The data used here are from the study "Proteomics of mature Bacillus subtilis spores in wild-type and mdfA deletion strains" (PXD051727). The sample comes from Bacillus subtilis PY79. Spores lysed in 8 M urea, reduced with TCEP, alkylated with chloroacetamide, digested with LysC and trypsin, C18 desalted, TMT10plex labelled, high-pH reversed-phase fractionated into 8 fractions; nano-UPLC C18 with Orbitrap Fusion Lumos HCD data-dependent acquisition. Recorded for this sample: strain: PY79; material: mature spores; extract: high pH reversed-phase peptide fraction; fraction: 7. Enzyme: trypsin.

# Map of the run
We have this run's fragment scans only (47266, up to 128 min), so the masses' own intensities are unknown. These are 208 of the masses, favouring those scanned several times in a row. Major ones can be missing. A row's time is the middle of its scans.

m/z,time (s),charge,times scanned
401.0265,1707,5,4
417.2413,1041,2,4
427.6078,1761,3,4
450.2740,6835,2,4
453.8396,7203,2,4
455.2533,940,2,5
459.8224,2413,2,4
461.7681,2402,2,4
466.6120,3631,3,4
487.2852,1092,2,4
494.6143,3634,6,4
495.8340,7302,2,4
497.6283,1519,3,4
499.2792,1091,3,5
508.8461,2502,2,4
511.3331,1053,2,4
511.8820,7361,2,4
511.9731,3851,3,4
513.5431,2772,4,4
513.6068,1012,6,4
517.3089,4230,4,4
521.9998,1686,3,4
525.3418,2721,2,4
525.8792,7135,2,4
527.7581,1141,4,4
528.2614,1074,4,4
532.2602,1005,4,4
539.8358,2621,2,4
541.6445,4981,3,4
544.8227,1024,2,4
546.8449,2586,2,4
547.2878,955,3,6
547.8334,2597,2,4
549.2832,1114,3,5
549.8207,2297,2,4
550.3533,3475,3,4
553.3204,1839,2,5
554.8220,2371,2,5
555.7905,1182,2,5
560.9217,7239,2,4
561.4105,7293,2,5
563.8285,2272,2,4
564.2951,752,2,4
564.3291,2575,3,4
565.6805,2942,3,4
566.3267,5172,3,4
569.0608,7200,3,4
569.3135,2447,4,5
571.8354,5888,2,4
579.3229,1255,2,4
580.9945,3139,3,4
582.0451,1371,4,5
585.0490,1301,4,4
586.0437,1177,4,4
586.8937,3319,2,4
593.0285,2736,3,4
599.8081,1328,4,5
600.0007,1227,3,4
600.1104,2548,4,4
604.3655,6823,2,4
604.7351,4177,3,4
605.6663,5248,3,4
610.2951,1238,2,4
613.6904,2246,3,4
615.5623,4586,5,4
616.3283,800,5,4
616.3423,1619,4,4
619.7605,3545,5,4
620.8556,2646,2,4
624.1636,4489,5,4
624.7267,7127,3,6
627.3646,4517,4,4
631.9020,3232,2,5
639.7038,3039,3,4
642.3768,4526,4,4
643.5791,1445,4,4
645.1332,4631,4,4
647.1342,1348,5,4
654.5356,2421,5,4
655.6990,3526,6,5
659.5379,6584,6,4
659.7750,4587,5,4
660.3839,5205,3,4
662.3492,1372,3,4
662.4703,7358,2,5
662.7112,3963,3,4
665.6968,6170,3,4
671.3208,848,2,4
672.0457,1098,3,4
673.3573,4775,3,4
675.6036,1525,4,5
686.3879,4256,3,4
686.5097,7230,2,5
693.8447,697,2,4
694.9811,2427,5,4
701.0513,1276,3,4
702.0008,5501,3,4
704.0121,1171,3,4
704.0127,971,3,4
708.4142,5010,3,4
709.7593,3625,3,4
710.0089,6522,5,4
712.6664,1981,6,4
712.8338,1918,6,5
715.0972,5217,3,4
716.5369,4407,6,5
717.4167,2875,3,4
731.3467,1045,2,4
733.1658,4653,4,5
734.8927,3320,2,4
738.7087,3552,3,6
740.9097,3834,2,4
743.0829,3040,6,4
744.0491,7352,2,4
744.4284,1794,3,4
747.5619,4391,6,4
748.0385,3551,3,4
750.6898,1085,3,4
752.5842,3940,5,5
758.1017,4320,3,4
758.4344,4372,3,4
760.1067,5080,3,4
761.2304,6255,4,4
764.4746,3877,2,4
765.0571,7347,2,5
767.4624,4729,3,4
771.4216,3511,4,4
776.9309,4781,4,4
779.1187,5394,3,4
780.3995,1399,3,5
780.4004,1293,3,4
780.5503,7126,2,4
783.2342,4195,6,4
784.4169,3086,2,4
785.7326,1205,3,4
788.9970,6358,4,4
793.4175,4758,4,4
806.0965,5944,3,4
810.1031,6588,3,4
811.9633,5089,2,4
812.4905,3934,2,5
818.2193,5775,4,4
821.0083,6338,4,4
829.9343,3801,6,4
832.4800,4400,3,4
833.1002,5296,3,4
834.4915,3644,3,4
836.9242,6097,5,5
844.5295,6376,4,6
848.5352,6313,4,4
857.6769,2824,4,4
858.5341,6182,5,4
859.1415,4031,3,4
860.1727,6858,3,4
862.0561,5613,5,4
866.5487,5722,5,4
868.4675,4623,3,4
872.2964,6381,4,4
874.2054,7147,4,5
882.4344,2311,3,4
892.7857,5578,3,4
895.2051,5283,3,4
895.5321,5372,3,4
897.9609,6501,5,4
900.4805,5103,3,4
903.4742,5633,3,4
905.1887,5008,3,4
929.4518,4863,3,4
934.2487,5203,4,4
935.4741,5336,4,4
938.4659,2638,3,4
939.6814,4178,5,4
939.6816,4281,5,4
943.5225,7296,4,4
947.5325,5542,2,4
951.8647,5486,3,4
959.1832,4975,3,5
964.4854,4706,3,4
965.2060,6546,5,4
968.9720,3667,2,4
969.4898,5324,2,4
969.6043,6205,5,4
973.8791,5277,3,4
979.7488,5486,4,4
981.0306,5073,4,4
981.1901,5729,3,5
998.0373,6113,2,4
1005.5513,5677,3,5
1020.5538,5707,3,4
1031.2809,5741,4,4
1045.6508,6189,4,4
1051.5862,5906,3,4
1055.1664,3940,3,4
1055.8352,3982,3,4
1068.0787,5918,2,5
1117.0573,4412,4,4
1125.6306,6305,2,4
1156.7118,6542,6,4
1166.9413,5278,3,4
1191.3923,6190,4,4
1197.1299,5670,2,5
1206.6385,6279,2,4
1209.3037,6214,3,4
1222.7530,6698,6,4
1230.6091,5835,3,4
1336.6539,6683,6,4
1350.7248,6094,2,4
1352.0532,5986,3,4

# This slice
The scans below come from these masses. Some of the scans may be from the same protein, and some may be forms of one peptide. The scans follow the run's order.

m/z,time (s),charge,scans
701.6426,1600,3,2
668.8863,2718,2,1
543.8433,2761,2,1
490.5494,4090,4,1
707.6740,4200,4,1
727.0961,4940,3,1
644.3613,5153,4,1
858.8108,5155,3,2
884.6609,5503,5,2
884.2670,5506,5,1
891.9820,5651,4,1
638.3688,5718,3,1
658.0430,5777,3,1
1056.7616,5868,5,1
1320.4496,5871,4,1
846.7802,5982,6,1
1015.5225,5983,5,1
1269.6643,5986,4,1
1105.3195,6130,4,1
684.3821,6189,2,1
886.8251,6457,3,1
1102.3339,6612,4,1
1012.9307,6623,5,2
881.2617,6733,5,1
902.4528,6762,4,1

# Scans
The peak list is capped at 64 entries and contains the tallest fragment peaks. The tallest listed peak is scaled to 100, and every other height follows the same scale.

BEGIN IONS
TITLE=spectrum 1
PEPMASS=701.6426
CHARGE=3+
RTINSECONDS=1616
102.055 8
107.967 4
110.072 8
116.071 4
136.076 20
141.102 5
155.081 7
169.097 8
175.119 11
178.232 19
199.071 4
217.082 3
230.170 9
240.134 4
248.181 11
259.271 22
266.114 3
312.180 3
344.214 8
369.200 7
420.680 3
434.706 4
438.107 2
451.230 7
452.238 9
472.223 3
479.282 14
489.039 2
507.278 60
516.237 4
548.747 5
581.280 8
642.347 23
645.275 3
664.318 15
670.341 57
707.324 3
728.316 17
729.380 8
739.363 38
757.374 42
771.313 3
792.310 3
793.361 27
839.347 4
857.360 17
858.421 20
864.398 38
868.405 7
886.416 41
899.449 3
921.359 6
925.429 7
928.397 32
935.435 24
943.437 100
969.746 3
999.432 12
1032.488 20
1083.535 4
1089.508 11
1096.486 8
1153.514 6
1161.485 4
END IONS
Fragment matches: 102.06 = imm. E | 110.07 = imm. H | 136.08 = imm. Y | 141.10 = int. PA-CO | 155.08 = int. GP | 169.10 = int. PA | 175.12 = y1 | 199.07 = int. SE-H2O | 217.08 = int. SE | 230.17 = cleaved tag | 240.13 = int. PAA | 312.18 = y2 | 344.21 = b2 | 369.20 = y3 | 452.24 = y4-CH4SO | 479.28 = a3 | 507.28 = b3 | 516.24 = y4 | 581.28 = y5-CH4SO | 642.35 = a4 | 645.28 = y5 | 670.34 = b4 | 728.32 = y6-CH4SO | 729.38 = a5 | 739.36 = b5-H2O | 757.37 = b5 | 792.31 = y6 | 857.36 = y7-CH4SO | 858.42 = a6 | 868.41 = b6-H2O | 886.42 = b6 | 921.36 = y7 | 925.43 = b7-H2O | 928.40 = y8-CH4SO | 943.44 = b7 | 999.43 = y9-CH4SO | 1096.49 = y10-CH4SO | 1153.51 = y11-CH4SO
Assignment: [+229.1629]-GGYYSEGPAAEM[+15.9949]EM[+15.9949]GHR
Confidence in the match: confident
Protein: FMN-dependent NADH:quinone oxidoreductase 2 (azoR2, O32224)

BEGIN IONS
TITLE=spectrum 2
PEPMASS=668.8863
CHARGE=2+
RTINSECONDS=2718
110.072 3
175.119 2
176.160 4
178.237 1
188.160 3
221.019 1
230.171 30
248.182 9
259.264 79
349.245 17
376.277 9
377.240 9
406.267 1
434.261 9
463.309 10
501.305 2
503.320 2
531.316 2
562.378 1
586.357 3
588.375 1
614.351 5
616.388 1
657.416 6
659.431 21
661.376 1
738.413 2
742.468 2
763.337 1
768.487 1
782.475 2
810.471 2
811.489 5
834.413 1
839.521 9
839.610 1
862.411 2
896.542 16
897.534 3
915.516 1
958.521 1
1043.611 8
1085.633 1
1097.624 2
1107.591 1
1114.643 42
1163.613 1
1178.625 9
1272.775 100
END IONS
Fragment matches: 230.17 = cleaved tag | 349.25 = a1 | 376.28 = y1 | 377.24 = b1 | 406.27 = a2 | 434.26 = b2 | 463.31 = y2 | 503.32 = a3 | 531.32 = b3 | 562.38 = y3 | 614.35 = b4-CH4SO | 659.43 = y4 | 742.47 = y5-CH4SO | 810.47 = b6-CH4SO | 839.52 = y6-CH4SO | 896.54 = y7-CH4SO
Assignment: [+229.1629]-FGPM[+15.9949]PVSK[+229.1629]
Confidence in the match: confident
Protein: 2-succinyl-5-enolpyruvyl-6-hydroxy-3-cyclohexene-1-carboxylate synthase (menD, P23970)

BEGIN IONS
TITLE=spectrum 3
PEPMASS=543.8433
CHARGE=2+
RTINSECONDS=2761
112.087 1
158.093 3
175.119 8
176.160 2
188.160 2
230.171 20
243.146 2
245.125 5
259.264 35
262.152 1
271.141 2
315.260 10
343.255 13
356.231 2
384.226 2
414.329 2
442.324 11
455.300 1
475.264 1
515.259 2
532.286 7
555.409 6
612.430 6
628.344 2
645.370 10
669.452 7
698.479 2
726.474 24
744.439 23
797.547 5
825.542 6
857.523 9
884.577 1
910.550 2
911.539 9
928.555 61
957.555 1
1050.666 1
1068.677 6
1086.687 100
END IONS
Fragment matches: 112.09 = imm. R-NH3 | 158.09 = y1-NH3 | 175.12 = y1 | 230.17 = cleaved tag | 245.13 = y2-NH3 | 262.15 = y2 | 271.14 = int. GGGV | 315.26 = a1 | 343.26 = b1 | 414.33 = a2 | 442.32 = b2 | 475.26 = y5 | 515.26 = y6-NH3 | 532.29 = y6 | 555.41 = b3 | 612.43 = b4 | 628.34 = y7-NH3 | 645.37 = y7 | 669.45 = b5 | 698.48 = a6 | 726.47 = b6 | 744.44 = y8 | 797.55 = a7 | 825.54 = b7 | 1086.69 = precursor
Assignment: [+229.1629]-IVLGGGVSR
Confidence in the match: confident
Protein: Glucokinase (glcK, P54495)

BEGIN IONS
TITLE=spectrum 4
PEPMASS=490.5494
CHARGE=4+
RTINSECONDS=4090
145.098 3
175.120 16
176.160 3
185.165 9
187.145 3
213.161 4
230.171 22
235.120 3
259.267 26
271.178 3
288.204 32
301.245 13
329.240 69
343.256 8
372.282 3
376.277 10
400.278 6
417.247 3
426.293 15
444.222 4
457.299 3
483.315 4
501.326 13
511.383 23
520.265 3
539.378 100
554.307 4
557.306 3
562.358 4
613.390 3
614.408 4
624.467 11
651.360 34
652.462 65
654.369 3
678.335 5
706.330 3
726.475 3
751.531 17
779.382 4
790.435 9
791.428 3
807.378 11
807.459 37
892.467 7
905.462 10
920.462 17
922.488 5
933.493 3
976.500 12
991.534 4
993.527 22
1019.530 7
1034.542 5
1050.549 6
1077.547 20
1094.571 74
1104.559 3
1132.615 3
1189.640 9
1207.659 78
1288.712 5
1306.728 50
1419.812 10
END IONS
Fragment matches: 175.12 = y1 | 185.17 = int. IV-CO | 213.16 = int. IV | 230.17 = cleaved tag | 235.12 = int. PH | 271.18 = y2-NH3 | 288.20 = y2 | 301.25 = a1 | 329.24 = b1 | 417.25 = y3 | 426.29 = b2 | 444.22 = int. TADR | 511.38 = a3 | 520.27 = int. RPHE | 539.38 = b3 | 554.31 = y4 | 624.47 = a4 | 651.36 = y5 | 652.46 = b4 | 751.53 = b5 | 790.44 = y6-NH3 | 807.46 = y6 | 905.46 = y7-NH3 | 922.49 = y7 | 976.50 = y8-NH3 | 993.53 = y8 | 1077.55 = y9-NH3 | 1094.57 = y9 | 1189.64 = y10-H2O | 1207.66 = y10 | 1288.71 = y11-H2O | 1306.73 = y11 | 1419.81 = y12
Assignment: [+229.1629]-VPIIVLTADRPHELR isolated at M+1
Confidence in the match: confident
Protein: 2-succinyl-5-enolpyruvyl-6-hydroxy-3-cyclohexene-1-carboxylate synthase (menD, P23970)

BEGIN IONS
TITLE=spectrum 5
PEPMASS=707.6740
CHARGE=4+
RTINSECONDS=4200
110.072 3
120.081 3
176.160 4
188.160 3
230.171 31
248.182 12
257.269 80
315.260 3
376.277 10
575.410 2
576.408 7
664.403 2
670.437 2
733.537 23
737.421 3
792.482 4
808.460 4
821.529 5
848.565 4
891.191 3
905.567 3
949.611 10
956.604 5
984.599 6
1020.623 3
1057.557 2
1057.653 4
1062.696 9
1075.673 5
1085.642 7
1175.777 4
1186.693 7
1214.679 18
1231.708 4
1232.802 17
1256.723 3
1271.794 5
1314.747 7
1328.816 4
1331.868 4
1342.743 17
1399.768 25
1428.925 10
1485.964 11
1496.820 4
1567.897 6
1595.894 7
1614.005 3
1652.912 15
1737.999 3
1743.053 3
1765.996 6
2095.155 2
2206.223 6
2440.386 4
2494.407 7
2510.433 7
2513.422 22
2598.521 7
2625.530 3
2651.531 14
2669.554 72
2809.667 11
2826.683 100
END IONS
Fragment matches: 120.08 = imm. F | 230.17 = cleaved tag | 376.28 = y1 | 733.54 = y2 | 821.53 = b3 | 848.57 = y3 | 949.61 = y4 | 956.60 = a4 | 984.60 = b4 | 1057.65 = a5 | 1062.70 = y5 | 1085.64 = b5 | 1175.78 = y6 | 1186.69 = a6 | 1214.68 = b6 | 1232.80 = y7 | 1314.75 = a7 | 1331.87 = y8 | 1342.74 = b7 | 1399.77 = b8 | 1428.93 = y9 | 1496.82 = b9 | 1567.90 = a10 | 1595.89 = b10 | 1614.01 = y11 | 1652.91 = b11 | 1738.00 = a12 | 1743.05 = y12 | 1766.00 = b12 | 2095.16 = b15
Assignment: [+229.1629]-SFK[+229.1629]YTEQGPVGLLTDK[+229.1629]K[+229.1629]
Confidence in the match: confident
Protein: FMN-dependent NADH:quinone oxidoreductase 2 (azoR2, O32224)

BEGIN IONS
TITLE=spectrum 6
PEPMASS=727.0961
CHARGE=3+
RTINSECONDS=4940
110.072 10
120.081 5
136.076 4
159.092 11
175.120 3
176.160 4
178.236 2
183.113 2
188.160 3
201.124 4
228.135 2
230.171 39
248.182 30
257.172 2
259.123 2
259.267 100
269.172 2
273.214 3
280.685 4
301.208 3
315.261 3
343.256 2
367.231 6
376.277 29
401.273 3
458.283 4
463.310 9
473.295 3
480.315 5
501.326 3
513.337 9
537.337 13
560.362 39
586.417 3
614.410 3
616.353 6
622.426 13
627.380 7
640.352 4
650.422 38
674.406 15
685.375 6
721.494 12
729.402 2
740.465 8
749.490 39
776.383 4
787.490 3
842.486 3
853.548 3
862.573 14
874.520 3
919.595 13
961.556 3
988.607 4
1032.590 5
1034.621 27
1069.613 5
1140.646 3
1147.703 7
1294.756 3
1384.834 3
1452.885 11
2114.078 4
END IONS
Fragment matches: 110.07 = imm. H | 183.11 = int. SL-H2O | 201.12 = int. SL | 228.14 = int. LN | 230.17 = cleaved tag | 269.17 = b3 2+ | 280.69 = y3 2+ | 367.23 = b1 | 376.28 = y1 | 463.31 = y2 | 480.32 = b2 | 537.34 = b3 | 560.36 = y3 | 622.43 = a4 | 650.42 = b4 | 674.41 = y4 | 721.49 = a5 | 749.49 = b5 | 787.49 = y5 | 862.57 = b6 | 874.52 = y6 | 919.60 = b7 | 961.56 = y7 | 1032.59 = y8 | 1034.62 = b8 | 1147.70 = b9
Assignment: [+229.1629]-HLGLVLGN[+0.9840]LASSLNPSK[+229.1629]
Confidence in the match: confident
Protein: Glucokinase (glcK, P54495)

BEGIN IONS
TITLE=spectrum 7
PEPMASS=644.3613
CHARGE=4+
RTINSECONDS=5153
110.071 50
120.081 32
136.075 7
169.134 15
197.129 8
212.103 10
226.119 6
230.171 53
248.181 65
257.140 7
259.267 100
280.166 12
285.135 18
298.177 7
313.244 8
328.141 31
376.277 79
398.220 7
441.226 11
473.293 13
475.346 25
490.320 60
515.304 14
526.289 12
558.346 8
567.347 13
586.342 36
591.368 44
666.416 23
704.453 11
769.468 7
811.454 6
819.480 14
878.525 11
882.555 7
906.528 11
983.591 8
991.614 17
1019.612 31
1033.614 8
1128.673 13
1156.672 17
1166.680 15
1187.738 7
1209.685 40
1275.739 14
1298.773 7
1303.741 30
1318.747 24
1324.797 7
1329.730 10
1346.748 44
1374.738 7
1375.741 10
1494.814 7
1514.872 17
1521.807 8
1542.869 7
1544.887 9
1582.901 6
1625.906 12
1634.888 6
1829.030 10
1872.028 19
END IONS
Fragment matches: 110.07 = imm. H | 120.08 = imm. F | 226.12 = int. GAP | 230.17 = cleaved tag | 376.28 = y1 | 398.22 = int. HFL | 475.35 = y2 | 515.30 = b3 | 558.35 = a4 | 586.34 = b4 | 811.45 = b6 | 1346.75 = a11 | 1374.74 = b11 | 1375.74 = b11 isotope | 1521.81 = b12 | 1634.89 = b13
Assignment: [+229.1629]-EVGAPQAINQHFLFGNFVK[+229.1629]
Confidence in the match: probable
Protein: 2-succinyl-5-enolpyruvyl-6-hydroxy-3-cyclohexene-1-carboxylate synthase (menD, P23970)

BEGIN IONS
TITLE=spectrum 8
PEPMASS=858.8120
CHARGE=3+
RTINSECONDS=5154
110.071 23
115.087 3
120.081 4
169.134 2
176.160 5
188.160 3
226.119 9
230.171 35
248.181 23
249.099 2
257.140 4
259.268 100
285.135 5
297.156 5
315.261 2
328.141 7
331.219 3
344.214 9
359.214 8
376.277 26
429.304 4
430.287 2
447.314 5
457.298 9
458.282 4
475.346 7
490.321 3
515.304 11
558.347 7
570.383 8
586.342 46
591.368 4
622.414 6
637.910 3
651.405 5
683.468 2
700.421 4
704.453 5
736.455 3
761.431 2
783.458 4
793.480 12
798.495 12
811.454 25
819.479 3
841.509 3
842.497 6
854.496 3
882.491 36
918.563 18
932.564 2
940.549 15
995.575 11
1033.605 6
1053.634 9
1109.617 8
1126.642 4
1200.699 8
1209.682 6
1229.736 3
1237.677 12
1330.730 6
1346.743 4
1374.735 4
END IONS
The same neutral mass as scan 7, in a different charge state and at about the same time. Recurring here: scan 7's b3, b4, b6, b11, y1 and y2.
Fragment matches: 110.07 = imm. H | 120.08 = imm. F | 226.12 = int. PQ | 230.17 = cleaved tag | 257.14 = int. HF-CO | 285.14 = int. HF | 297.16 = int. APQ | 331.22 = a1 | 359.21 = b1 | 376.28 = y1 | 430.29 = a2 | 458.28 = b2 | 475.35 = y2 | 515.30 = b3 | 558.35 = a4 | 586.34 = b4 | 622.41 = y3 | 736.46 = y4 | 783.46 = a6 | 793.48 = y5 | 811.45 = b6 | 854.50 = a7 | 882.49 = b7 | 940.55 = y6 | 995.58 = b8 | 1053.63 = y7 | 1109.62 = b9 | 1200.70 = y8 | 1209.68 = a10 | 1237.68 = b10 | 1346.74 = a11 | 1374.74 = b11
Assignment: [+229.1629]-EVGAPQAINQHFLFGNFVK[+229.1629]
Confidence in the match: confident
Protein: 2-succinyl-5-enolpyruvyl-6-hydroxy-3-cyclohexene-1-carboxylate synthase (menD, P23970)
Another precursor seems to contribute: [+229.1629]-NIILDPGIGFAK[+229.1629], 2+, precursor 858.53. Ions: 447.31 = y2 | 457.30 = b2 | 570.38 = b3 | 651.41 = y4 | 683.47 = b4 | 798.50 = b5 | 918.56 = y7

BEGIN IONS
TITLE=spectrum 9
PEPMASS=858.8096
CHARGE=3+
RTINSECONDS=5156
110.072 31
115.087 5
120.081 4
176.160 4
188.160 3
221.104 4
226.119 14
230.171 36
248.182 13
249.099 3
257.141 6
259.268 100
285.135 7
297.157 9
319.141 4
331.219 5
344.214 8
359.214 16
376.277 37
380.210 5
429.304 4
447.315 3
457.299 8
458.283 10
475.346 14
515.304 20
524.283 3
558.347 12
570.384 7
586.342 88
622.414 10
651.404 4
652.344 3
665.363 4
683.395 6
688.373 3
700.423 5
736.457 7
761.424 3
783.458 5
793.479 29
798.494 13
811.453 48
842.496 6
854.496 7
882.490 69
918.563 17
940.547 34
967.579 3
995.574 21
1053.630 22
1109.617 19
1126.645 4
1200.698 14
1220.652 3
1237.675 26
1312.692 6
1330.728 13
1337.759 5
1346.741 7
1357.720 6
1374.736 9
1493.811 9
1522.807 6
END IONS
The same precursor as scan 8 and at about the same time. Recurring here: that scan's y1, y2, y3, y4, y5, y6, y7 and y8.
Fragment matches: 110.07 = imm. H | 120.08 = imm. F | 226.12 = int. PQ | 230.17 = cleaved tag | 257.14 = int. HF-CO | 285.14 = int. HF | 297.16 = int. APQ | 319.14 = int. FGN | 331.22 = a1 | 359.21 = b1 | 376.28 = y1 | 458.28 = b2 | 475.35 = y2 | 515.30 = b3 | 524.28 = int. PQAIN | 558.35 = a4 | 586.34 = b4 | 622.41 = y3 | 652.34 = int. PQAINQ | 683.40 = b5 | 736.46 = y4 | 783.46 = a6 | 793.48 = y5 | 811.45 = b6 | 854.50 = a7 | 882.49 = b7 | 940.55 = y6 | 967.58 = a8 | 995.57 = b8 | 1053.63 = y7 | 1109.62 = b9 | 1200.70 = y8 | 1220.65 = b10-NH3 | 1237.68 = b10 | 1337.76 = y9 | 1346.74 = a11 | 1357.72 = b11-NH3 | 1374.74 = b11
Assignment: [+229.1629]-EVGAPQAINQHFLFGNFVK[+229.1629]
Confidence in the match: confident
Protein: 2-succinyl-5-enolpyruvyl-6-hydroxy-3-cyclohexene-1-carboxylate synthase (menD, P23970)
Another precursor seems to contribute: [+229.1629]-NIILDPGIGFAK[+229.1629], 2+, precursor 858.53. Ions: 447.32 = y2 | 457.30 = b2 | 570.38 = b3 | 651.40 = y4 | 798.49 = b5 | 918.56 = y7

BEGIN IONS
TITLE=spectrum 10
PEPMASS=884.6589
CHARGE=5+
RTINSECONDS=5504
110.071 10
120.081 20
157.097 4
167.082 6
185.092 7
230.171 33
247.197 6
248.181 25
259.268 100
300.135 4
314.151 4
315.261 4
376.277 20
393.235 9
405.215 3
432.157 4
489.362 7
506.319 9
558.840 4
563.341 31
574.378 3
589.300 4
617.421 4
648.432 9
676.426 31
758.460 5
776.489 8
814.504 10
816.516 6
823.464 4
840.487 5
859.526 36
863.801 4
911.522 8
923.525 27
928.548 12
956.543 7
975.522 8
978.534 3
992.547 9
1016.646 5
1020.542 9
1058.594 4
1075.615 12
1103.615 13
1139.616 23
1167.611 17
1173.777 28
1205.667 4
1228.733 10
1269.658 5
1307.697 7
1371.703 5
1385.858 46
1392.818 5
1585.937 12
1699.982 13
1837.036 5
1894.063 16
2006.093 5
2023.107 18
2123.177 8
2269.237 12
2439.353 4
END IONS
Fragment matches: 110.07 = imm. H | 120.08 = imm. F | 230.17 = cleaved tag | 376.28 = y1 | 393.24 = b1 | 489.36 = y2 | 506.32 = b2 | 563.34 = b3 | 617.42 = y3 | 648.43 = a4 | 676.43 = b4 | 816.52 = y5 | 823.46 = b5 | 1020.54 = b7-CH4SO | 1167.61 = b8-CH4SO | 1173.78 = y6 | 1371.70 = b10-CH4SO | 1385.86 = y8 | 1585.94 = y10 | 1699.98 = y11 | 1837.04 = y12 | 1894.06 = y13 | 2006.09 = y14-NH3 | 2023.11 = y14 | 2269.24 = y16 | 2439.35 = y18
Assignment: [+229.1629]-YIGIM[+15.9949]M[+15.9949]NFFGVPSFDGIFVEGHNAEPDK[+229.1629]AQQIK[+229.1629]
Confidence in the match: confident
Protein: FMN-dependent NADH:quinone oxidoreductase 2 (azoR2, O32224)

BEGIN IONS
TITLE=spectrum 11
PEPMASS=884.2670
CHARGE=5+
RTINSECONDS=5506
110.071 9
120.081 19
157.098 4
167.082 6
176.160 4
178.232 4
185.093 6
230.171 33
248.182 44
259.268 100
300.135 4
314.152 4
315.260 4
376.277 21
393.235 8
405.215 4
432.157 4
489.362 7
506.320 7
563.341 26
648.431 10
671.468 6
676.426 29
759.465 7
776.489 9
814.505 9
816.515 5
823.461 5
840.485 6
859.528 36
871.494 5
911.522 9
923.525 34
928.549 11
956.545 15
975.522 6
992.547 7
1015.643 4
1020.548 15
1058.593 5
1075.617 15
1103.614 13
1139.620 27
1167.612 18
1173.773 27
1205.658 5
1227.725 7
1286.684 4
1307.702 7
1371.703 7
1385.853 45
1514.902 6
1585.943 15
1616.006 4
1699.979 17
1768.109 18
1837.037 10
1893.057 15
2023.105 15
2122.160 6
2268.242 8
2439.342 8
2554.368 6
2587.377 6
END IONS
Fragment matches: 110.07 = imm. H | 120.08 = imm. F | 230.17 = cleaved tag | 376.28 = y1 | 393.24 = b1 | 489.36 = y2 | 506.32 = b2 | 563.34 = b3 | 648.43 = a4 | 676.43 = b4 | 759.47 = b5-CH4SO | 816.52 = y5 | 823.46 = b5 | 1173.77 = y6 | 1385.85 = y8 | 1514.90 = y9 | 1585.94 = y10 | 1699.98 = y11 | 1837.04 = y12 | 2023.11 = y14 | 2122.16 = y15 | 2439.34 = y18
Assignment: [+229.1629]-YIGIM[+15.9949]MNFFGVPSFEGIFVEGHNAEPDK[+229.1629]AQQIK[+229.1629]
Confidence in the match: probable
Protein: a variant or close relative of FMN-dependent NADH:quinone oxidoreductase 2 (azoR2, O32224)

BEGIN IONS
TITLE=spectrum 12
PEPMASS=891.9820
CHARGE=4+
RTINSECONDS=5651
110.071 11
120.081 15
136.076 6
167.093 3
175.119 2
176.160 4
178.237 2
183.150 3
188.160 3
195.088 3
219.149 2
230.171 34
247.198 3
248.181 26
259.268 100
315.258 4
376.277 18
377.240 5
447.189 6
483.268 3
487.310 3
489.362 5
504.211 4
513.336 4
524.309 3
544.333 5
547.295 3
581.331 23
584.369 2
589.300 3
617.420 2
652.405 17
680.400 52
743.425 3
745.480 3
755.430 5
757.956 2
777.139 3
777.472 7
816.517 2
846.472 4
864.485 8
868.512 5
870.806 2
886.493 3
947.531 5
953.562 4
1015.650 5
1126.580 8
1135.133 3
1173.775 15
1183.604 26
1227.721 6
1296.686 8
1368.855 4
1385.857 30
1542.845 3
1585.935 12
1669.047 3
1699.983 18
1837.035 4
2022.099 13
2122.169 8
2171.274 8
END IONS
Against scan 10, this peptide measures about 854.36 Da lighter. Shared peaks include scan 10's y2, y3, y5, y6, y8, y10, y11 and y12.
Fragment matches: 110.07 = imm. H | 120.08 = imm. F | 167.09 = int. GH-CO | 195.09 = int. GH | 230.17 = cleaved tag | 376.28 = y1 | 377.24 = b1 | 447.19 = int. PSFD | 489.36 = y2 | 504.21 = int. PSFDG | 524.31 = b2 | 544.33 = int. DK[+229.1629]A | 581.33 = b3 | 617.42 = y3 | 652.41 = a4 | 680.40 = b4 | 745.48 = y4 | 757.96 = y9 2+ | 816.52 = y5 | 846.47 = b6-H2O | 864.49 = b6 | 947.53 = y13 2+ | 1126.58 = b8 | 1135.13 = y16 2+ | 1173.78 = y6 | 1183.60 = b9 | 1296.69 = b10 | 1385.86 = y8 | 1585.94 = y10 | 1699.98 = y11 | 1837.04 = y12 | 2122.17 = y15
Assignment: [+229.1629]-FFGVPSFDGIFVEGHNAEPDK[+229.1629]AQQIK[+229.1629]
Confidence in the match: confident
Protein: FMN-dependent NADH:quinone oxidoreductase 2 (azoR2, O32224)

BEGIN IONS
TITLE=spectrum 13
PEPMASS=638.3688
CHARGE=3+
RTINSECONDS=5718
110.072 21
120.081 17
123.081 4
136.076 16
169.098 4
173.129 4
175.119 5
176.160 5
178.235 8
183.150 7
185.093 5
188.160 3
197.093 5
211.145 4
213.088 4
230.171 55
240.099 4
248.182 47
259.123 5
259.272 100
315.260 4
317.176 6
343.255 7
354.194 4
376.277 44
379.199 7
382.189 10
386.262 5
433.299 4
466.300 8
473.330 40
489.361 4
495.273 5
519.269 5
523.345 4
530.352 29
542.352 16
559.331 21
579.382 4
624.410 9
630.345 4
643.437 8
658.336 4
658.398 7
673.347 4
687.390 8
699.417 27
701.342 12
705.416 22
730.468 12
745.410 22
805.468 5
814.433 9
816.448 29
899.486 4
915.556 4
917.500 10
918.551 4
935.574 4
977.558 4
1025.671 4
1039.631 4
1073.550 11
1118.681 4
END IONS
Fragment matches: 136.08 = imm. Y | 175.12 = y1 | 230.17 = cleaved tag | 542.35 = b3 | 699.42 = y6 | 705.42 = b4 | 915.56 = b6
Assignment: [+229.1629]-ALQYPILADPLSNLR
Confidence in the match: probable
Protein: 2-succinyl-5-enolpyruvyl-6-hydroxy-3-cyclohexene-1-carboxylate synthase (menD, P23970)

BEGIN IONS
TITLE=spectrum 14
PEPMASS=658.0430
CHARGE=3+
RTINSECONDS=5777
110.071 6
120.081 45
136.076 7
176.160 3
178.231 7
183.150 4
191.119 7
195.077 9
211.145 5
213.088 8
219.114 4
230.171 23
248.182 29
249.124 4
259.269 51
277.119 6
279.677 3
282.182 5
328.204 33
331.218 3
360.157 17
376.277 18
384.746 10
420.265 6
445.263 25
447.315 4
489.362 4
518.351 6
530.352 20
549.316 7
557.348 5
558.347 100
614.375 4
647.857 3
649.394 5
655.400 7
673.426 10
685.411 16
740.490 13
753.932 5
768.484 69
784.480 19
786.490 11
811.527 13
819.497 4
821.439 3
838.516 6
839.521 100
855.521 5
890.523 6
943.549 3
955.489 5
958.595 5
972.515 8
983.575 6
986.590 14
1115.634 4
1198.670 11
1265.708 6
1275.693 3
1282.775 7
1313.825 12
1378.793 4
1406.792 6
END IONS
Fragment matches: nothing assigned
Assignment: no reliable match

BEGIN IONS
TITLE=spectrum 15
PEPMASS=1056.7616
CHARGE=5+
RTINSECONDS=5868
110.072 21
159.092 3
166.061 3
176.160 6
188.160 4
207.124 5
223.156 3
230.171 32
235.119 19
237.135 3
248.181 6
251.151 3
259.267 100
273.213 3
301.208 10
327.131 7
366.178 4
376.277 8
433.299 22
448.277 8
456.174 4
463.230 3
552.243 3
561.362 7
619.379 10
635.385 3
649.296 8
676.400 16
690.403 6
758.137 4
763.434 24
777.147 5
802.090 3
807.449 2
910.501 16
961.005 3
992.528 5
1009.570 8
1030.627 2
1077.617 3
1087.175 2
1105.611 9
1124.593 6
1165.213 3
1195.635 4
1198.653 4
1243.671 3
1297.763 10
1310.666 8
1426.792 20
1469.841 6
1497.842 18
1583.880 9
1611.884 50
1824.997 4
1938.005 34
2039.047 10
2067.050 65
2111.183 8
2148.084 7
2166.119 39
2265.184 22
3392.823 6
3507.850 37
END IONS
Fragment matches: 110.07 = imm. H | 159.09 = imm. W | 207.12 = int. PH-CO | 223.16 = int. HI-CO | 230.17 = cleaved tag | 235.12 = int. PH | 237.14 = int. VH | 251.15 = int. HI | 273.21 = a1 | 301.21 = b1 | 327.13 = int. PND | 366.18 = int. HID | 376.28 = y1 | 433.30 = y2 | 448.28 = b2 | 456.17 = int. PNDE | 463.23 = int. PHID | 561.36 = b3 | 619.38 = y3 | 649.30 = int. PHIDAD | 676.40 = y4 | 690.40 = b4 | 763.43 = y5 | 910.50 = y6 | 1009.57 = y7 | 1124.59 = y8 | 1195.64 = y9 | 1297.76 = b7 | 1310.67 = y10 | 1426.79 = b8 | 1469.84 = a9 | 1497.84 = b9 | 1583.88 = a10 | 1611.88 = b10 | 1938.01 = b13 | 2039.05 = a14 | 2067.05 = b14 | 2166.12 = b15 | 2265.18 = b16 | 3392.82 = b23
Assignment: [+229.1629]-AFIESYK[+229.1629]EANPNDEVVHIDLYK[+229.1629]ENIPHIDADVFSGWGK[+229.1629] isolated at M+3
Confidence in the match: probable
Alternative assignments: [+229.1629]-AFIESYK[+229.1629]EANPNDEVVHIDLYK[+229.1629]EN[+0.9840]IPHIDADVFSGWGK[+229.1629] isolated at M+2, unlikely
A deamidated peptide is hard to tell from a heavier isotope of the unmodified one.
Protein: FMN-dependent NADH:quinone oxidoreductase 2 (azoR2, O32224)

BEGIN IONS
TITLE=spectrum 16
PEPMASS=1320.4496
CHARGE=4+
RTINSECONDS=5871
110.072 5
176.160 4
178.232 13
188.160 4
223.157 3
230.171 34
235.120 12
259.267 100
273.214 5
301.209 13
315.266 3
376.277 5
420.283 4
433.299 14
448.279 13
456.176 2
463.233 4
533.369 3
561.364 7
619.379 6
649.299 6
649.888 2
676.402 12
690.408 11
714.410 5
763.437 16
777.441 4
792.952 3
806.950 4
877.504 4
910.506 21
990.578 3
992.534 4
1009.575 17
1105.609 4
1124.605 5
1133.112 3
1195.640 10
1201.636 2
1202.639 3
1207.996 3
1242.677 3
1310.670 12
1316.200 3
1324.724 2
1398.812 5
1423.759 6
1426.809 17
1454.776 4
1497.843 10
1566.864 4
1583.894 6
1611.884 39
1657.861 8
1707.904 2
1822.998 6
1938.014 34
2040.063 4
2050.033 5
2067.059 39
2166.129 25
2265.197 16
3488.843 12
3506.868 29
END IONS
Fragment matches: 110.07 = imm. H | 230.17 = cleaved tag | 235.12 = int. PH | 273.21 = a1 | 301.21 = b1 | 376.28 = y1 | 420.28 = a2 | 433.30 = y2 | 448.28 = b2 | 456.18 = int. PNDE | 463.23 = int. PHID | 533.37 = a3 | 561.36 = b3 | 619.38 = y3 | 649.30 = int. PHIDAD | 676.40 = y4 | 690.41 = b4 | 763.44 = y5 | 777.44 = b5 | 910.51 = y6 | 1009.58 = y7 | 1124.61 = y8 | 1133.11 = b16 2+ | 1195.64 = y9 | 1201.64 = b17 2+ | 1310.67 = y10 | 1398.81 = a8 | 1423.76 = y11 | 1426.81 = b8 | 1497.84 = b9 | 1583.89 = a10 | 1611.88 = b10 | 1657.86 = y13 | 1823.00 = b12 | 1938.01 = b13 | 2050.03 = b14-NH3 | 2067.06 = b14 | 2166.13 = b15 | 2265.20 = b16 | 3488.84 = b24-H2O | 3506.87 = b24
Assignment: [+229.1629]-AFIESYK[+229.1629]EANPNDEVVHIDLYK[+229.1629]ENIPHIDADVFSGWGK[+229.1629] isolated at M+2
Confidence in the match: likely
Alternative assignments: [+229.1629]-AFIESYK[+229.1629]EANPNDEVVHIDLYK[+229.1629]EN[+0.9840]IPHIDADVFSGWGK[+229.1629] isolated at M+1, unlikely
A deamidated peptide is hard to tell from a heavier isotope of the unmodified one.
Protein: FMN-dependent NADH:quinone oxidoreductase 2 (azoR2, O32224)

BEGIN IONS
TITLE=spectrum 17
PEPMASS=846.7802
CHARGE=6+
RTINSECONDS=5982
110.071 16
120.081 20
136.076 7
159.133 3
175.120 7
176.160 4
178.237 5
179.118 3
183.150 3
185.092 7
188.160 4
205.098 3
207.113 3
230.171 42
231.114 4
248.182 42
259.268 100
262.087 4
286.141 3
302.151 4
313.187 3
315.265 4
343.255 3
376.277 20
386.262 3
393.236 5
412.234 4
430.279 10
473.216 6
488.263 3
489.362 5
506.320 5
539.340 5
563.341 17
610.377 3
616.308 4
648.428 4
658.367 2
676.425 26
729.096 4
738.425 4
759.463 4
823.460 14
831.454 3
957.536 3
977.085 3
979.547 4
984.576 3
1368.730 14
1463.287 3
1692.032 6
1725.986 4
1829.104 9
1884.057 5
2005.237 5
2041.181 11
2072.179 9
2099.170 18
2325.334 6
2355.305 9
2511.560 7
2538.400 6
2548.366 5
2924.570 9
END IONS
Fragment matches: 110.07 = imm. H | 120.08 = imm. F | 136.08 = imm. Y | 175.12 = y1 | 230.17 = cleaved tag | 286.14 = int. VEG | 393.24 = b1 | 430.28 = y4 | 506.32 = b2 | 563.34 = b3 | 610.38 = y12 3+ | 648.43 = a4 | 676.43 = b4 | 759.46 = b5-CH4SO | 823.46 = b5 | 831.45 = y18 3+ | 1829.10 = y12 | 2041.18 = y14 | 2355.31 = y17 | 2924.57 = y22
Assignment: [+229.1629]-YIGIM[+15.9949]MNFFGVPSFEGIFVEGHNAEPDK[+229.1629]AQQIK[+229.1629]EDAIAR isolated at M+3
Confidence in the match: probable
Protein: a variant or close relative of FMN-dependent NADH:quinone oxidoreductase 2 (azoR2, O32224)

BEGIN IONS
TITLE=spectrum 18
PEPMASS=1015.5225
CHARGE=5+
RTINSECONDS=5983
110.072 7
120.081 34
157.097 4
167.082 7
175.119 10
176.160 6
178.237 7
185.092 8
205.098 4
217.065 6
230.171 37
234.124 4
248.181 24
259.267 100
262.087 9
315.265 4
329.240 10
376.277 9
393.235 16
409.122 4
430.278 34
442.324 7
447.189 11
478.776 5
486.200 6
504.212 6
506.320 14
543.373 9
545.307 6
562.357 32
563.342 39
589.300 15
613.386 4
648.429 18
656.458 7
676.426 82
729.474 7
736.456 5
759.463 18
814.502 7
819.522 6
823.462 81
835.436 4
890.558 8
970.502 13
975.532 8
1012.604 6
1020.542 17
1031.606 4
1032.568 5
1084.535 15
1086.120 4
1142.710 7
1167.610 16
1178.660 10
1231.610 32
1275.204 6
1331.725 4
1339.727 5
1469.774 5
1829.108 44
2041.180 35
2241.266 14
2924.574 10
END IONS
Relative to scan 11, this peptide measures about 656.28 Da heavier. The peaks in common include scan 11's b1, b2, b3, b4 and b5.
Fragment matches: 110.07 = imm. H | 120.08 = imm. F | 157.10 = int. GV | 167.08 = int. PS-H2O | 175.12 = y1 | 185.09 = int. PS | 205.10 = int. FG | 230.17 = cleaved tag | 393.24 = b1 | 430.28 = y4 | 506.32 = b2 | 545.31 = y5 | 563.34 = b3 | 648.43 = a4 | 676.43 = b4 | 759.46 = b5-CH4SO | 823.46 = b5 | 975.53 = y22 3+ | 1031.61 = y7 | 1275.20 = y19 2+ | 1339.73 = y20 2+ | 1829.11 = y12 | 2041.18 = y14 | 2241.27 = y16 | 2924.57 = y22
Assignment: [+229.1629]-YIGIM[+15.9949]MN[+0.9840]FFGVPSFEGIFVEGHNAEPDK[+229.1629]AQQIK[+229.1629]EDAIAR
Confidence in the match: possible
Alternative assignments: [+229.1629]-YIGIM[+15.9949]MNFFGVPSFEGIFVEGHNAEPDK[+229.1629]AQQIK[+229.1629]EDAIAR isolated at M+1, unlikely
A deamidated peptide is hard to tell from a heavier isotope of the unmodified one.
Protein: a variant or close relative of FMN-dependent NADH:quinone oxidoreductase 2 (azoR2, O32224)

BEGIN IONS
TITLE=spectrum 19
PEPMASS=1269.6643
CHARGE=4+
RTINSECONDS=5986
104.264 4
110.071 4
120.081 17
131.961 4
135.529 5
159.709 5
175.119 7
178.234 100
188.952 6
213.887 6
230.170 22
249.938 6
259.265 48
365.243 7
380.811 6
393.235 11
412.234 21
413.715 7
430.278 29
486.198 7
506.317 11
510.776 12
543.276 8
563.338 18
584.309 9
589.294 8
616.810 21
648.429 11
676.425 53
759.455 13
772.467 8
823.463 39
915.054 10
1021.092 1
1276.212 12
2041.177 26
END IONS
Fragment matches: 110.07 = imm. H | 120.08 = imm. F | 175.12 = y1 | 230.17 = cleaved tag | 365.24 = a1 | 393.24 = b1 | 430.28 = y4 | 506.32 = b2 | 563.34 = b3 | 648.43 = a4 | 676.43 = b4 | 759.46 = b5-CH4SO | 823.46 = b5 | 915.05 = y12 2+ | 1021.09 = y14 2+ | 2041.18 = y14
Assignment: [+229.1629]-YIGIM[+15.9949]MNFFGVPSFEGIFVEGHNAEPDK[+229.1629]AQQIK[+229.1629]EDAIAR isolated at M+3
Confidence in the match: possible
Protein: a variant or close relative of FMN-dependent NADH:quinone oxidoreductase 2 (azoR2, O32224), if the peptide is right

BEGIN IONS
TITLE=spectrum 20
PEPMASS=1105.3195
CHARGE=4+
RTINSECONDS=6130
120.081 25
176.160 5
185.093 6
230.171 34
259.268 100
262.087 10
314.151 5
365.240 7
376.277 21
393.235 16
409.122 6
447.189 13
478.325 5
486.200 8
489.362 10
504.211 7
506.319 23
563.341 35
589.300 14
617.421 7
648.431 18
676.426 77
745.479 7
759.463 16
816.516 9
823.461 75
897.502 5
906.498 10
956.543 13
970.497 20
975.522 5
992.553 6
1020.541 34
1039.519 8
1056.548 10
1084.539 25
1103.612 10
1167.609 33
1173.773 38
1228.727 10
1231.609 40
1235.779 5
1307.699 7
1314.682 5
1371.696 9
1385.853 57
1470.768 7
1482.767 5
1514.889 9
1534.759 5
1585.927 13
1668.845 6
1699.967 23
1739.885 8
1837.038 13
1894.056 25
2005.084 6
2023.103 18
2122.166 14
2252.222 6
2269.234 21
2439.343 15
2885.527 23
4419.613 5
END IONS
Compared with scan 11, this peptide measures about 0.95 Da heavier. The peaks in common include that scan's y8, y9, y10, y11, y12, y14, y15 and y18.
Fragment matches: 120.08 = imm. F | 185.09 = int. PS | 230.17 = cleaved tag | 365.24 = a1 | 376.28 = y1 | 393.24 = b1 | 478.33 = a2 | 489.36 = y2 | 506.32 = b2 | 563.34 = b3 | 617.42 = y3 | 648.43 = a4 | 676.43 = b4 | 745.48 = y4 | 759.46 = b5-CH4SO | 816.52 = y5 | 823.46 = b5 | 897.50 = int. PDK[+229.1629]AQQ | 1173.77 = y6 | 1385.85 = y8 | 1514.89 = y9 | 1585.93 = y10 | 1699.97 = y11 | 1837.04 = y12 | 1894.06 = y13 | 2005.08 = y14-H2O | 2023.10 = y14 | 2122.17 = y15 | 2252.22 = y16-NH3 | 2269.23 = y16 | 2439.34 = y18
Assignment: [+229.1629]-YIGIM[+15.9949]MN[+0.9840]FFGVPSFEGIFVEGHNAEPDK[+229.1629]AQQIK[+229.1629]
Confidence in the match: likely
Alternative assignments: [+229.1629]-YIGIM[+15.9949]MNFFGVPSFEGIFVEGHNAEPDK[+229.1629]AQQIK[+229.1629] isolated at M+1, unlikely
A deamidated peptide is hard to tell from a heavier isotope of the unmodified one.
Protein: a variant or close relative of FMN-dependent NADH:quinone oxidoreductase 2 (azoR2, O32224)

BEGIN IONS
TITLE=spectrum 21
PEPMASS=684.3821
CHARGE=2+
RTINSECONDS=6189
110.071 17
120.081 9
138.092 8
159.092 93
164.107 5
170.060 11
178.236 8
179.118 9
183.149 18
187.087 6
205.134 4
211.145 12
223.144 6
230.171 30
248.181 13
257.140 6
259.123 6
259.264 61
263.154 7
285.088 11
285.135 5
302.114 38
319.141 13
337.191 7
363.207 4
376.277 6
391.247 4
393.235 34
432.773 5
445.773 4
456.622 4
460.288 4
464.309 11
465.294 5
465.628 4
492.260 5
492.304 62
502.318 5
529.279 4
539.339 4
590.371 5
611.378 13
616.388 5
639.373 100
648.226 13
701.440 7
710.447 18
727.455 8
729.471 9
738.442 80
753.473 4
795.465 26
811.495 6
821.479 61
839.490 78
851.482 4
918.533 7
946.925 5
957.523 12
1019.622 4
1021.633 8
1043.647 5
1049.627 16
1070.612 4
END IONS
Fragment matches: 120.08 = imm. F | 159.09 = imm. W | 183.15 = int. PL-CO | 211.15 = int. PL | 230.17 = cleaved tag | 302.11 = y2-NH3 | 319.14 = y2 | 393.24 = b1 | 464.31 = a2 | 492.30 = b2 | 529.28 = y4 | 611.38 = a3 | 639.37 = b3 | 710.45 = a4 | 738.44 = b4 | 811.50 = a5 | 821.48 = b5-H2O | 839.49 = b5 | 918.53 = b6-H2O | 957.52 = y8-H2O | 1021.63 = a7 | 1049.63 = b7
Assignment: [+229.1629]-YVFVTPLWN
Confidence in the match: confident
Protein: FMN-dependent NADH:quinone oxidoreductase 2 (azoR2, O32224)

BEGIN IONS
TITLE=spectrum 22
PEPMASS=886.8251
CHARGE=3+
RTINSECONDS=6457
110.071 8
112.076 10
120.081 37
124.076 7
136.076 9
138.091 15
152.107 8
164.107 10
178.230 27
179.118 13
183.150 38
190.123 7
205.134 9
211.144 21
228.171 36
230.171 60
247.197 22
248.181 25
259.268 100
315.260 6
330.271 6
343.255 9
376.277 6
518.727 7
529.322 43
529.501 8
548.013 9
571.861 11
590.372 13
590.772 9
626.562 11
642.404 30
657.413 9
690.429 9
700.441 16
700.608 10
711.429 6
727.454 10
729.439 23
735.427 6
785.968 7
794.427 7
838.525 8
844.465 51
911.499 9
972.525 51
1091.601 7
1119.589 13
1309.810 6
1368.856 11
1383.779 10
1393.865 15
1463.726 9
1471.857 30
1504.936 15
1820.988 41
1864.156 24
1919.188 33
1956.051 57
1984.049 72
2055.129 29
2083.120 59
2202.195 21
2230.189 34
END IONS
Fragment matches: 120.08 = imm. F | 136.08 = imm. Y | 211.14 = y2-H2O | 230.17 = cleaved tag | 315.26 = a1 | 343.26 = b1 | 529.32 = b3 | 642.40 = b4 | 711.43 = b5-H2O | 729.44 = b5 | 735.43 = int. DK[+229.1629]YV | 844.47 = b6 | 972.53 = b7 | 1091.60 = a8 | 1119.59 = b8 | 1463.73 = b12 | 1820.99 = b13 | 1956.05 = a14 | 1984.05 = b14 | 2055.13 = a15 | 2083.12 = b15 | 2202.20 = a16 | 2230.19 = b16
Assignment: [+229.1629]-LGELSDQFASADK[+229.1629]YVFVTPL
Confidence in the match: probable
Protein: FMN-dependent NADH:quinone oxidoreductase 2 (azoR2, O32224)

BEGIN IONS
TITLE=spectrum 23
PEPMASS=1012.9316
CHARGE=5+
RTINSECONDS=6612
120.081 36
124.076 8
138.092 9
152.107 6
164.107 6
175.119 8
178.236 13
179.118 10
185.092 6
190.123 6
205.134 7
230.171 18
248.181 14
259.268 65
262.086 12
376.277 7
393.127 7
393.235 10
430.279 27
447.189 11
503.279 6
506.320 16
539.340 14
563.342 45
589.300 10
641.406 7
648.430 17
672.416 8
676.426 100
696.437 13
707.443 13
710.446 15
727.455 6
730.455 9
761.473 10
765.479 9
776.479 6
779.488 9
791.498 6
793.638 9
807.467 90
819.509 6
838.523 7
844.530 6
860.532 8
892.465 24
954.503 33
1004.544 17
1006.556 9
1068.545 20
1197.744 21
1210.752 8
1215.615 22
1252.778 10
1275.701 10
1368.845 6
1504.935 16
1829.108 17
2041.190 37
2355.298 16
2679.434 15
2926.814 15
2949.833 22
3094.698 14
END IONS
Fragment matches: 120.08 = imm. F | 175.12 = y1 | 185.09 = int. PS | 230.17 = cleaved tag | 262.09 = int. M[+15.9949]N | 393.13 = int. MM[+15.9949]N | 393.24 = b1 | 430.28 = y4 | 447.19 = int. PSFD | 506.32 = b2 | 563.34 = b3 | 648.43 = a4 | 676.43 = b4 | 807.47 = b5 | 954.50 = b6 | 1004.54 = b7-CH4SO | 1068.55 = b7 | 1215.62 = b8 | 1829.11 = y12 | 2041.19 = y14 | 2355.30 = y17 | 3094.70 = y24
Assignment: [+229.1629]-YIGIMM[+15.9949]NFFGVPSFDGIFVEGHNAEPDK[+229.1629]AQQIK[+229.1629]EDAIAR isolated at M+2
Confidence in the match: probable
Alternative assignments: [+229.1629]-YIGIMM[+15.9949]NFFGVPSFDGIFVEGHN[+0.9840]AEPDK[+229.1629]AQQIK[+229.1629]EDAIAR isolated at M+1, unlikely
A deamidated peptide is hard to tell from a heavier isotope of the unmodified one.
Protein: FMN-dependent NADH:quinone oxidoreductase 2 (azoR2, O32224)

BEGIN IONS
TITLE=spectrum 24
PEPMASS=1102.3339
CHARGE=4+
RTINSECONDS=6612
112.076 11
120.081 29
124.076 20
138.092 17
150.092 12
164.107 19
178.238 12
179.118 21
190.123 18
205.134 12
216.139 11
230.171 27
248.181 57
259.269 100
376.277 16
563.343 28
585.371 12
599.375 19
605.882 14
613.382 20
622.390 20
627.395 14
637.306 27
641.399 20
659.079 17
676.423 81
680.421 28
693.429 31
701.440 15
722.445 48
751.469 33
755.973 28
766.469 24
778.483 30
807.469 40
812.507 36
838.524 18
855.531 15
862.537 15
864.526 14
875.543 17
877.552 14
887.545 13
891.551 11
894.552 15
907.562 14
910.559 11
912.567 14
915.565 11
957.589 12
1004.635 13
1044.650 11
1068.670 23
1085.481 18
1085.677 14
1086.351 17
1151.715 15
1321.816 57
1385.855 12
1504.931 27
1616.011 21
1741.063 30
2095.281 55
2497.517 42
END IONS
Fragment matches: 120.08 = imm. F | 230.17 = cleaved tag | 376.28 = y1 | 563.34 = b3 | 676.42 = b4 | 693.43 = y8 2+ | 807.47 = b5 | 1385.86 = y8
Assignment: [+229.1629]-YIGIMM[+15.9949]NFFGVPSFDGIFVEGHNAEPDK[+229.1629]AQQIK[+229.1629] isolated at M+3
Confidence in the match: possible
Protein: FMN-dependent NADH:quinone oxidoreductase 2 (azoR2, O32224), if the peptide is right

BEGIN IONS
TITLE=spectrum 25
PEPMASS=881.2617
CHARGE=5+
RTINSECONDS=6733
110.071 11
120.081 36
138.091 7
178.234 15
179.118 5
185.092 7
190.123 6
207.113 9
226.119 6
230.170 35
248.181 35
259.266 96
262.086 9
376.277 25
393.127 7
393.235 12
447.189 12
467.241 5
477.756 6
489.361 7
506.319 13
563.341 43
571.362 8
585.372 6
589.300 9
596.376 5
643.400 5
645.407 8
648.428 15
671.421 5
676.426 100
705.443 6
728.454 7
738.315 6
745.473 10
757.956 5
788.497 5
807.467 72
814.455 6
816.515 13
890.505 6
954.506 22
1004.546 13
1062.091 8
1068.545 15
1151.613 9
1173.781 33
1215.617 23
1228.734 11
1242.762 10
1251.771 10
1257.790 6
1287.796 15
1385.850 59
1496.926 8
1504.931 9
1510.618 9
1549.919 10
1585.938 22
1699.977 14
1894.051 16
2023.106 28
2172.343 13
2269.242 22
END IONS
Compared with scan 11, the neutral mass is about 15.03 Da lighter. Recurring here: scan 11's y1, y2, y5, y6, y8, y10, y11 and y14.
Fragment matches: 110.07 = imm. H | 120.08 = imm. F | 185.09 = int. PS | 230.17 = cleaved tag | 376.28 = y1 | 393.24 = b1 | 489.36 = y2 | 506.32 = b2 | 563.34 = b3 | 648.43 = a4 | 676.43 = b4 | 728.45 = y4-NH3 | 745.47 = y4 | 757.96 = y9 2+ | 807.47 = b5 | 816.52 = y5 | 1173.78 = y6 | 1385.85 = y8 | 1585.94 = y10 | 1699.98 = y11 | 1894.05 = y13 | 2023.11 = y14 | 2269.24 = y16
Assignment: [+229.1629]-YIGIMMN[+0.9840]FFGVPSFEGIFVEGHNAEPDK[+229.1629]AQQIK[+229.1629]
Confidence in the match: likely
Alternative assignments: [+229.1629]-YIGIMMNFFGVPSFEGIFVEGHNAEPDK[+229.1629]AQQIK[+229.1629] isolated at M+1, unlikely
A deamidated peptide is hard to tell from a heavier isotope of the unmodified one.
Protein: a variant or close relative of FMN-dependent NADH:quinone oxidoreductase 2 (azoR2, O32224)

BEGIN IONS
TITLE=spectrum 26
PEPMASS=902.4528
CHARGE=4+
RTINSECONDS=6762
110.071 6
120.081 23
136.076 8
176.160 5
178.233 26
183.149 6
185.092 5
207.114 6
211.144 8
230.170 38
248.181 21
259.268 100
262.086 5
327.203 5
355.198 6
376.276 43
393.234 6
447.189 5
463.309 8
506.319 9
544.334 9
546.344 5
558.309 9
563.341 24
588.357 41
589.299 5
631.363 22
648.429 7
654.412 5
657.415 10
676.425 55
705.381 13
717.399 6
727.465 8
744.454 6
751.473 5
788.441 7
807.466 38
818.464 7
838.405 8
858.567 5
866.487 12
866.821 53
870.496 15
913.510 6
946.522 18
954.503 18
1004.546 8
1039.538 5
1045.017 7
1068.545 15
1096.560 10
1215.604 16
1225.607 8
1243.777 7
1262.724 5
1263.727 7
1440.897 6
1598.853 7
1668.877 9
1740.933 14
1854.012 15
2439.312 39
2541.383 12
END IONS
Fragment matches: 110.07 = imm. H | 120.08 = imm. F | 136.08 = imm. Y | 230.17 = cleaved tag | 376.28 = y1 | 393.23 = b1 | 447.19 = int. PSFD | 506.32 = b2 | 563.34 = b3 | 588.36 = y3 | 648.43 = a4 | 676.43 = b4 | 717.40 = y4 | 788.44 = y5 | 807.47 = b5 | 954.50 = b6 | 1004.55 = b7-CH4SO | 1039.54 = y7 | 1068.55 = b7 | 1096.56 = y8 | 1215.60 = b8 | 1225.61 = y9
Assignment: [+229.1629]-YIGIMM[+15.9949]NFFGVPSFDGIFVEGHNAEPDK[+229.1629] isolated at M+1
Confidence in the match: confident
Protein: FMN-dependent NADH:quinone oxidoreductase 2 (azoR2, O32224)

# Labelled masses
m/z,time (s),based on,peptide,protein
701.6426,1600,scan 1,[+229.1629]-GGYYSEGPAAEM[+15.9949]EM[+15.9949]GHR,azoR2
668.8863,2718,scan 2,[+229.1629]-FGPM[+15.9949]PVSK[+229.1629],menD
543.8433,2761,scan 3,[+229.1629]-IVLGGGVSR,glcK
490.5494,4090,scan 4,[+229.1629]-VPIIVLTADRPHELR isolated at M+1,menD
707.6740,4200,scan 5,[+229.1629]-SFK[+229.1629]YTEQGPVGLLTDK[+229.1629]K[+229.1629],azoR2
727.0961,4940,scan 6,[+229.1629]-HLGLVLGN[+0.9840]LASSLNPSK[+229.1629],glcK
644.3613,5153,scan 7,[+229.1629]-EVGAPQAINQHFLFGNFVK[+229.1629],menD
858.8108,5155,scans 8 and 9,[+229.1629]-EVGAPQAINQHFLFGNFVK[+229.1629],menD
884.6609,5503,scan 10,[+229.1629]-YIGIM[+15.9949]M[+15.9949]NFFGVPSFDGIFVEGHNAEPDK[+229.1629]AQQIK[+229.1629],azoR2
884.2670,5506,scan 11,[+229.1629]-YIGIM[+15.9949]MNFFGVPSFEGIFVEGHNAEPDK[+229.1629]AQQIK[+229.1629],a variant or close relative of azoR2
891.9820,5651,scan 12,[+229.1629]-FFGVPSFDGIFVEGHNAEPDK[+229.1629]AQQIK[+229.1629],azoR2
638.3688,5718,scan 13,[+229.1629]-ALQYPILADPLSNLR,menD
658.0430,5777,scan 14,unknown,-
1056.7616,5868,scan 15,[+229.1629]-AFIESYK[+229.1629]EANPNDEVVHIDLYK[+229.1629]ENIPHIDADVFSGWGK[+229.1629] isolated at M+3,azoR2
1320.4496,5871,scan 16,[+229.1629]-AFIESYK[+229.1629]EANPNDEVVHIDLYK[+229.1629]ENIPHIDADVFSGWGK[+229.1629] isolated at M+2 (uncertain),azoR2
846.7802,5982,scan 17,[+229.1629]-YIGIM[+15.9949]MNFFGVPSFEGIFVEGHNAEPDK[+229.1629]AQQIK[+229.1629]EDAIAR isolated at M+3,a variant or close relative of azoR2
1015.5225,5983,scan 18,[+229.1629]-YIGIM[+15.9949]MN[+0.9840]FFGVPSFEGIFVEGHNAEPDK[+229.1629]AQQIK[+229.1629]EDAIAR (uncertain),a variant or close relative of azoR2
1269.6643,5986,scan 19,[+229.1629]-YIGIM[+15.9949]MNFFGVPSFEGIFVEGHNAEPDK[+229.1629]AQQIK[+229.1629]EDAIAR isolated at M+3 (uncertain),"a variant or close relative of azoR2, if the peptide is right"
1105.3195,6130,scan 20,[+229.1629]-YIGIM[+15.9949]MN[+0.9840]FFGVPSFEGIFVEGHNAEPDK[+229.1629]AQQIK[+229.1629] (uncertain),a variant or close relative of azoR2
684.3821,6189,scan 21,[+229.1629]-YVFVTPLWN,azoR2
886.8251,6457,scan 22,[+229.1629]-LGELSDQFASADK[+229.1629]YVFVTPL,azoR2
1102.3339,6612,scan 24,[+229.1629]-YIGIMM[+15.9949]NFFGVPSFDGIFVEGHNAEPDK[+229.1629]AQQIK[+229.1629] isolated at M+3 (uncertain),"azoR2, if the peptide is right"
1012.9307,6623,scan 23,[+229.1629]-YIGIMM[+15.9949]NFFGVPSFDGIFVEGHNAEPDK[+229.1629]AQQIK[+229.1629]EDAIAR isolated at M+2,azoR2
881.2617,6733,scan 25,[+229.1629]-YIGIMMN[+0.9840]FFGVPSFEGIFVEGHNAEPDK[+229.1629]AQQIK[+229.1629] (uncertain),a variant or close relative of azoR2
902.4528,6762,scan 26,[+229.1629]-YIGIMM[+15.9949]NFFGVPSFDGIFVEGHNAEPDK[+229.1629] isolated at M+1,azoR2

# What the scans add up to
- Scans 1, 5, 10, 11, 12, 15, 16, 17, 18, 20, 21, 22, 23, 25 and 26: 11 peptides of FMN-dependent NADH:quinone oxidoreductase 2 (azoR2, O32224) or of its close relatives. Scans 19 and 24 may belong here too.
- Scans 2, 4, 7, 8, 9 and 13: 4 peptides of 2-succinyl-5-enolpyruvyl-6-hydroxy-3-cyclohexene-1-carboxylate synthase (menD, P23970). These scans cover residues 97-130, 244-258 and 292-299 of its 580 residues.
- Scans 3 and 6: 2 peptides of Glucokinase (glcK, P54495). These scans cover residues 241-266 of its 321 residues.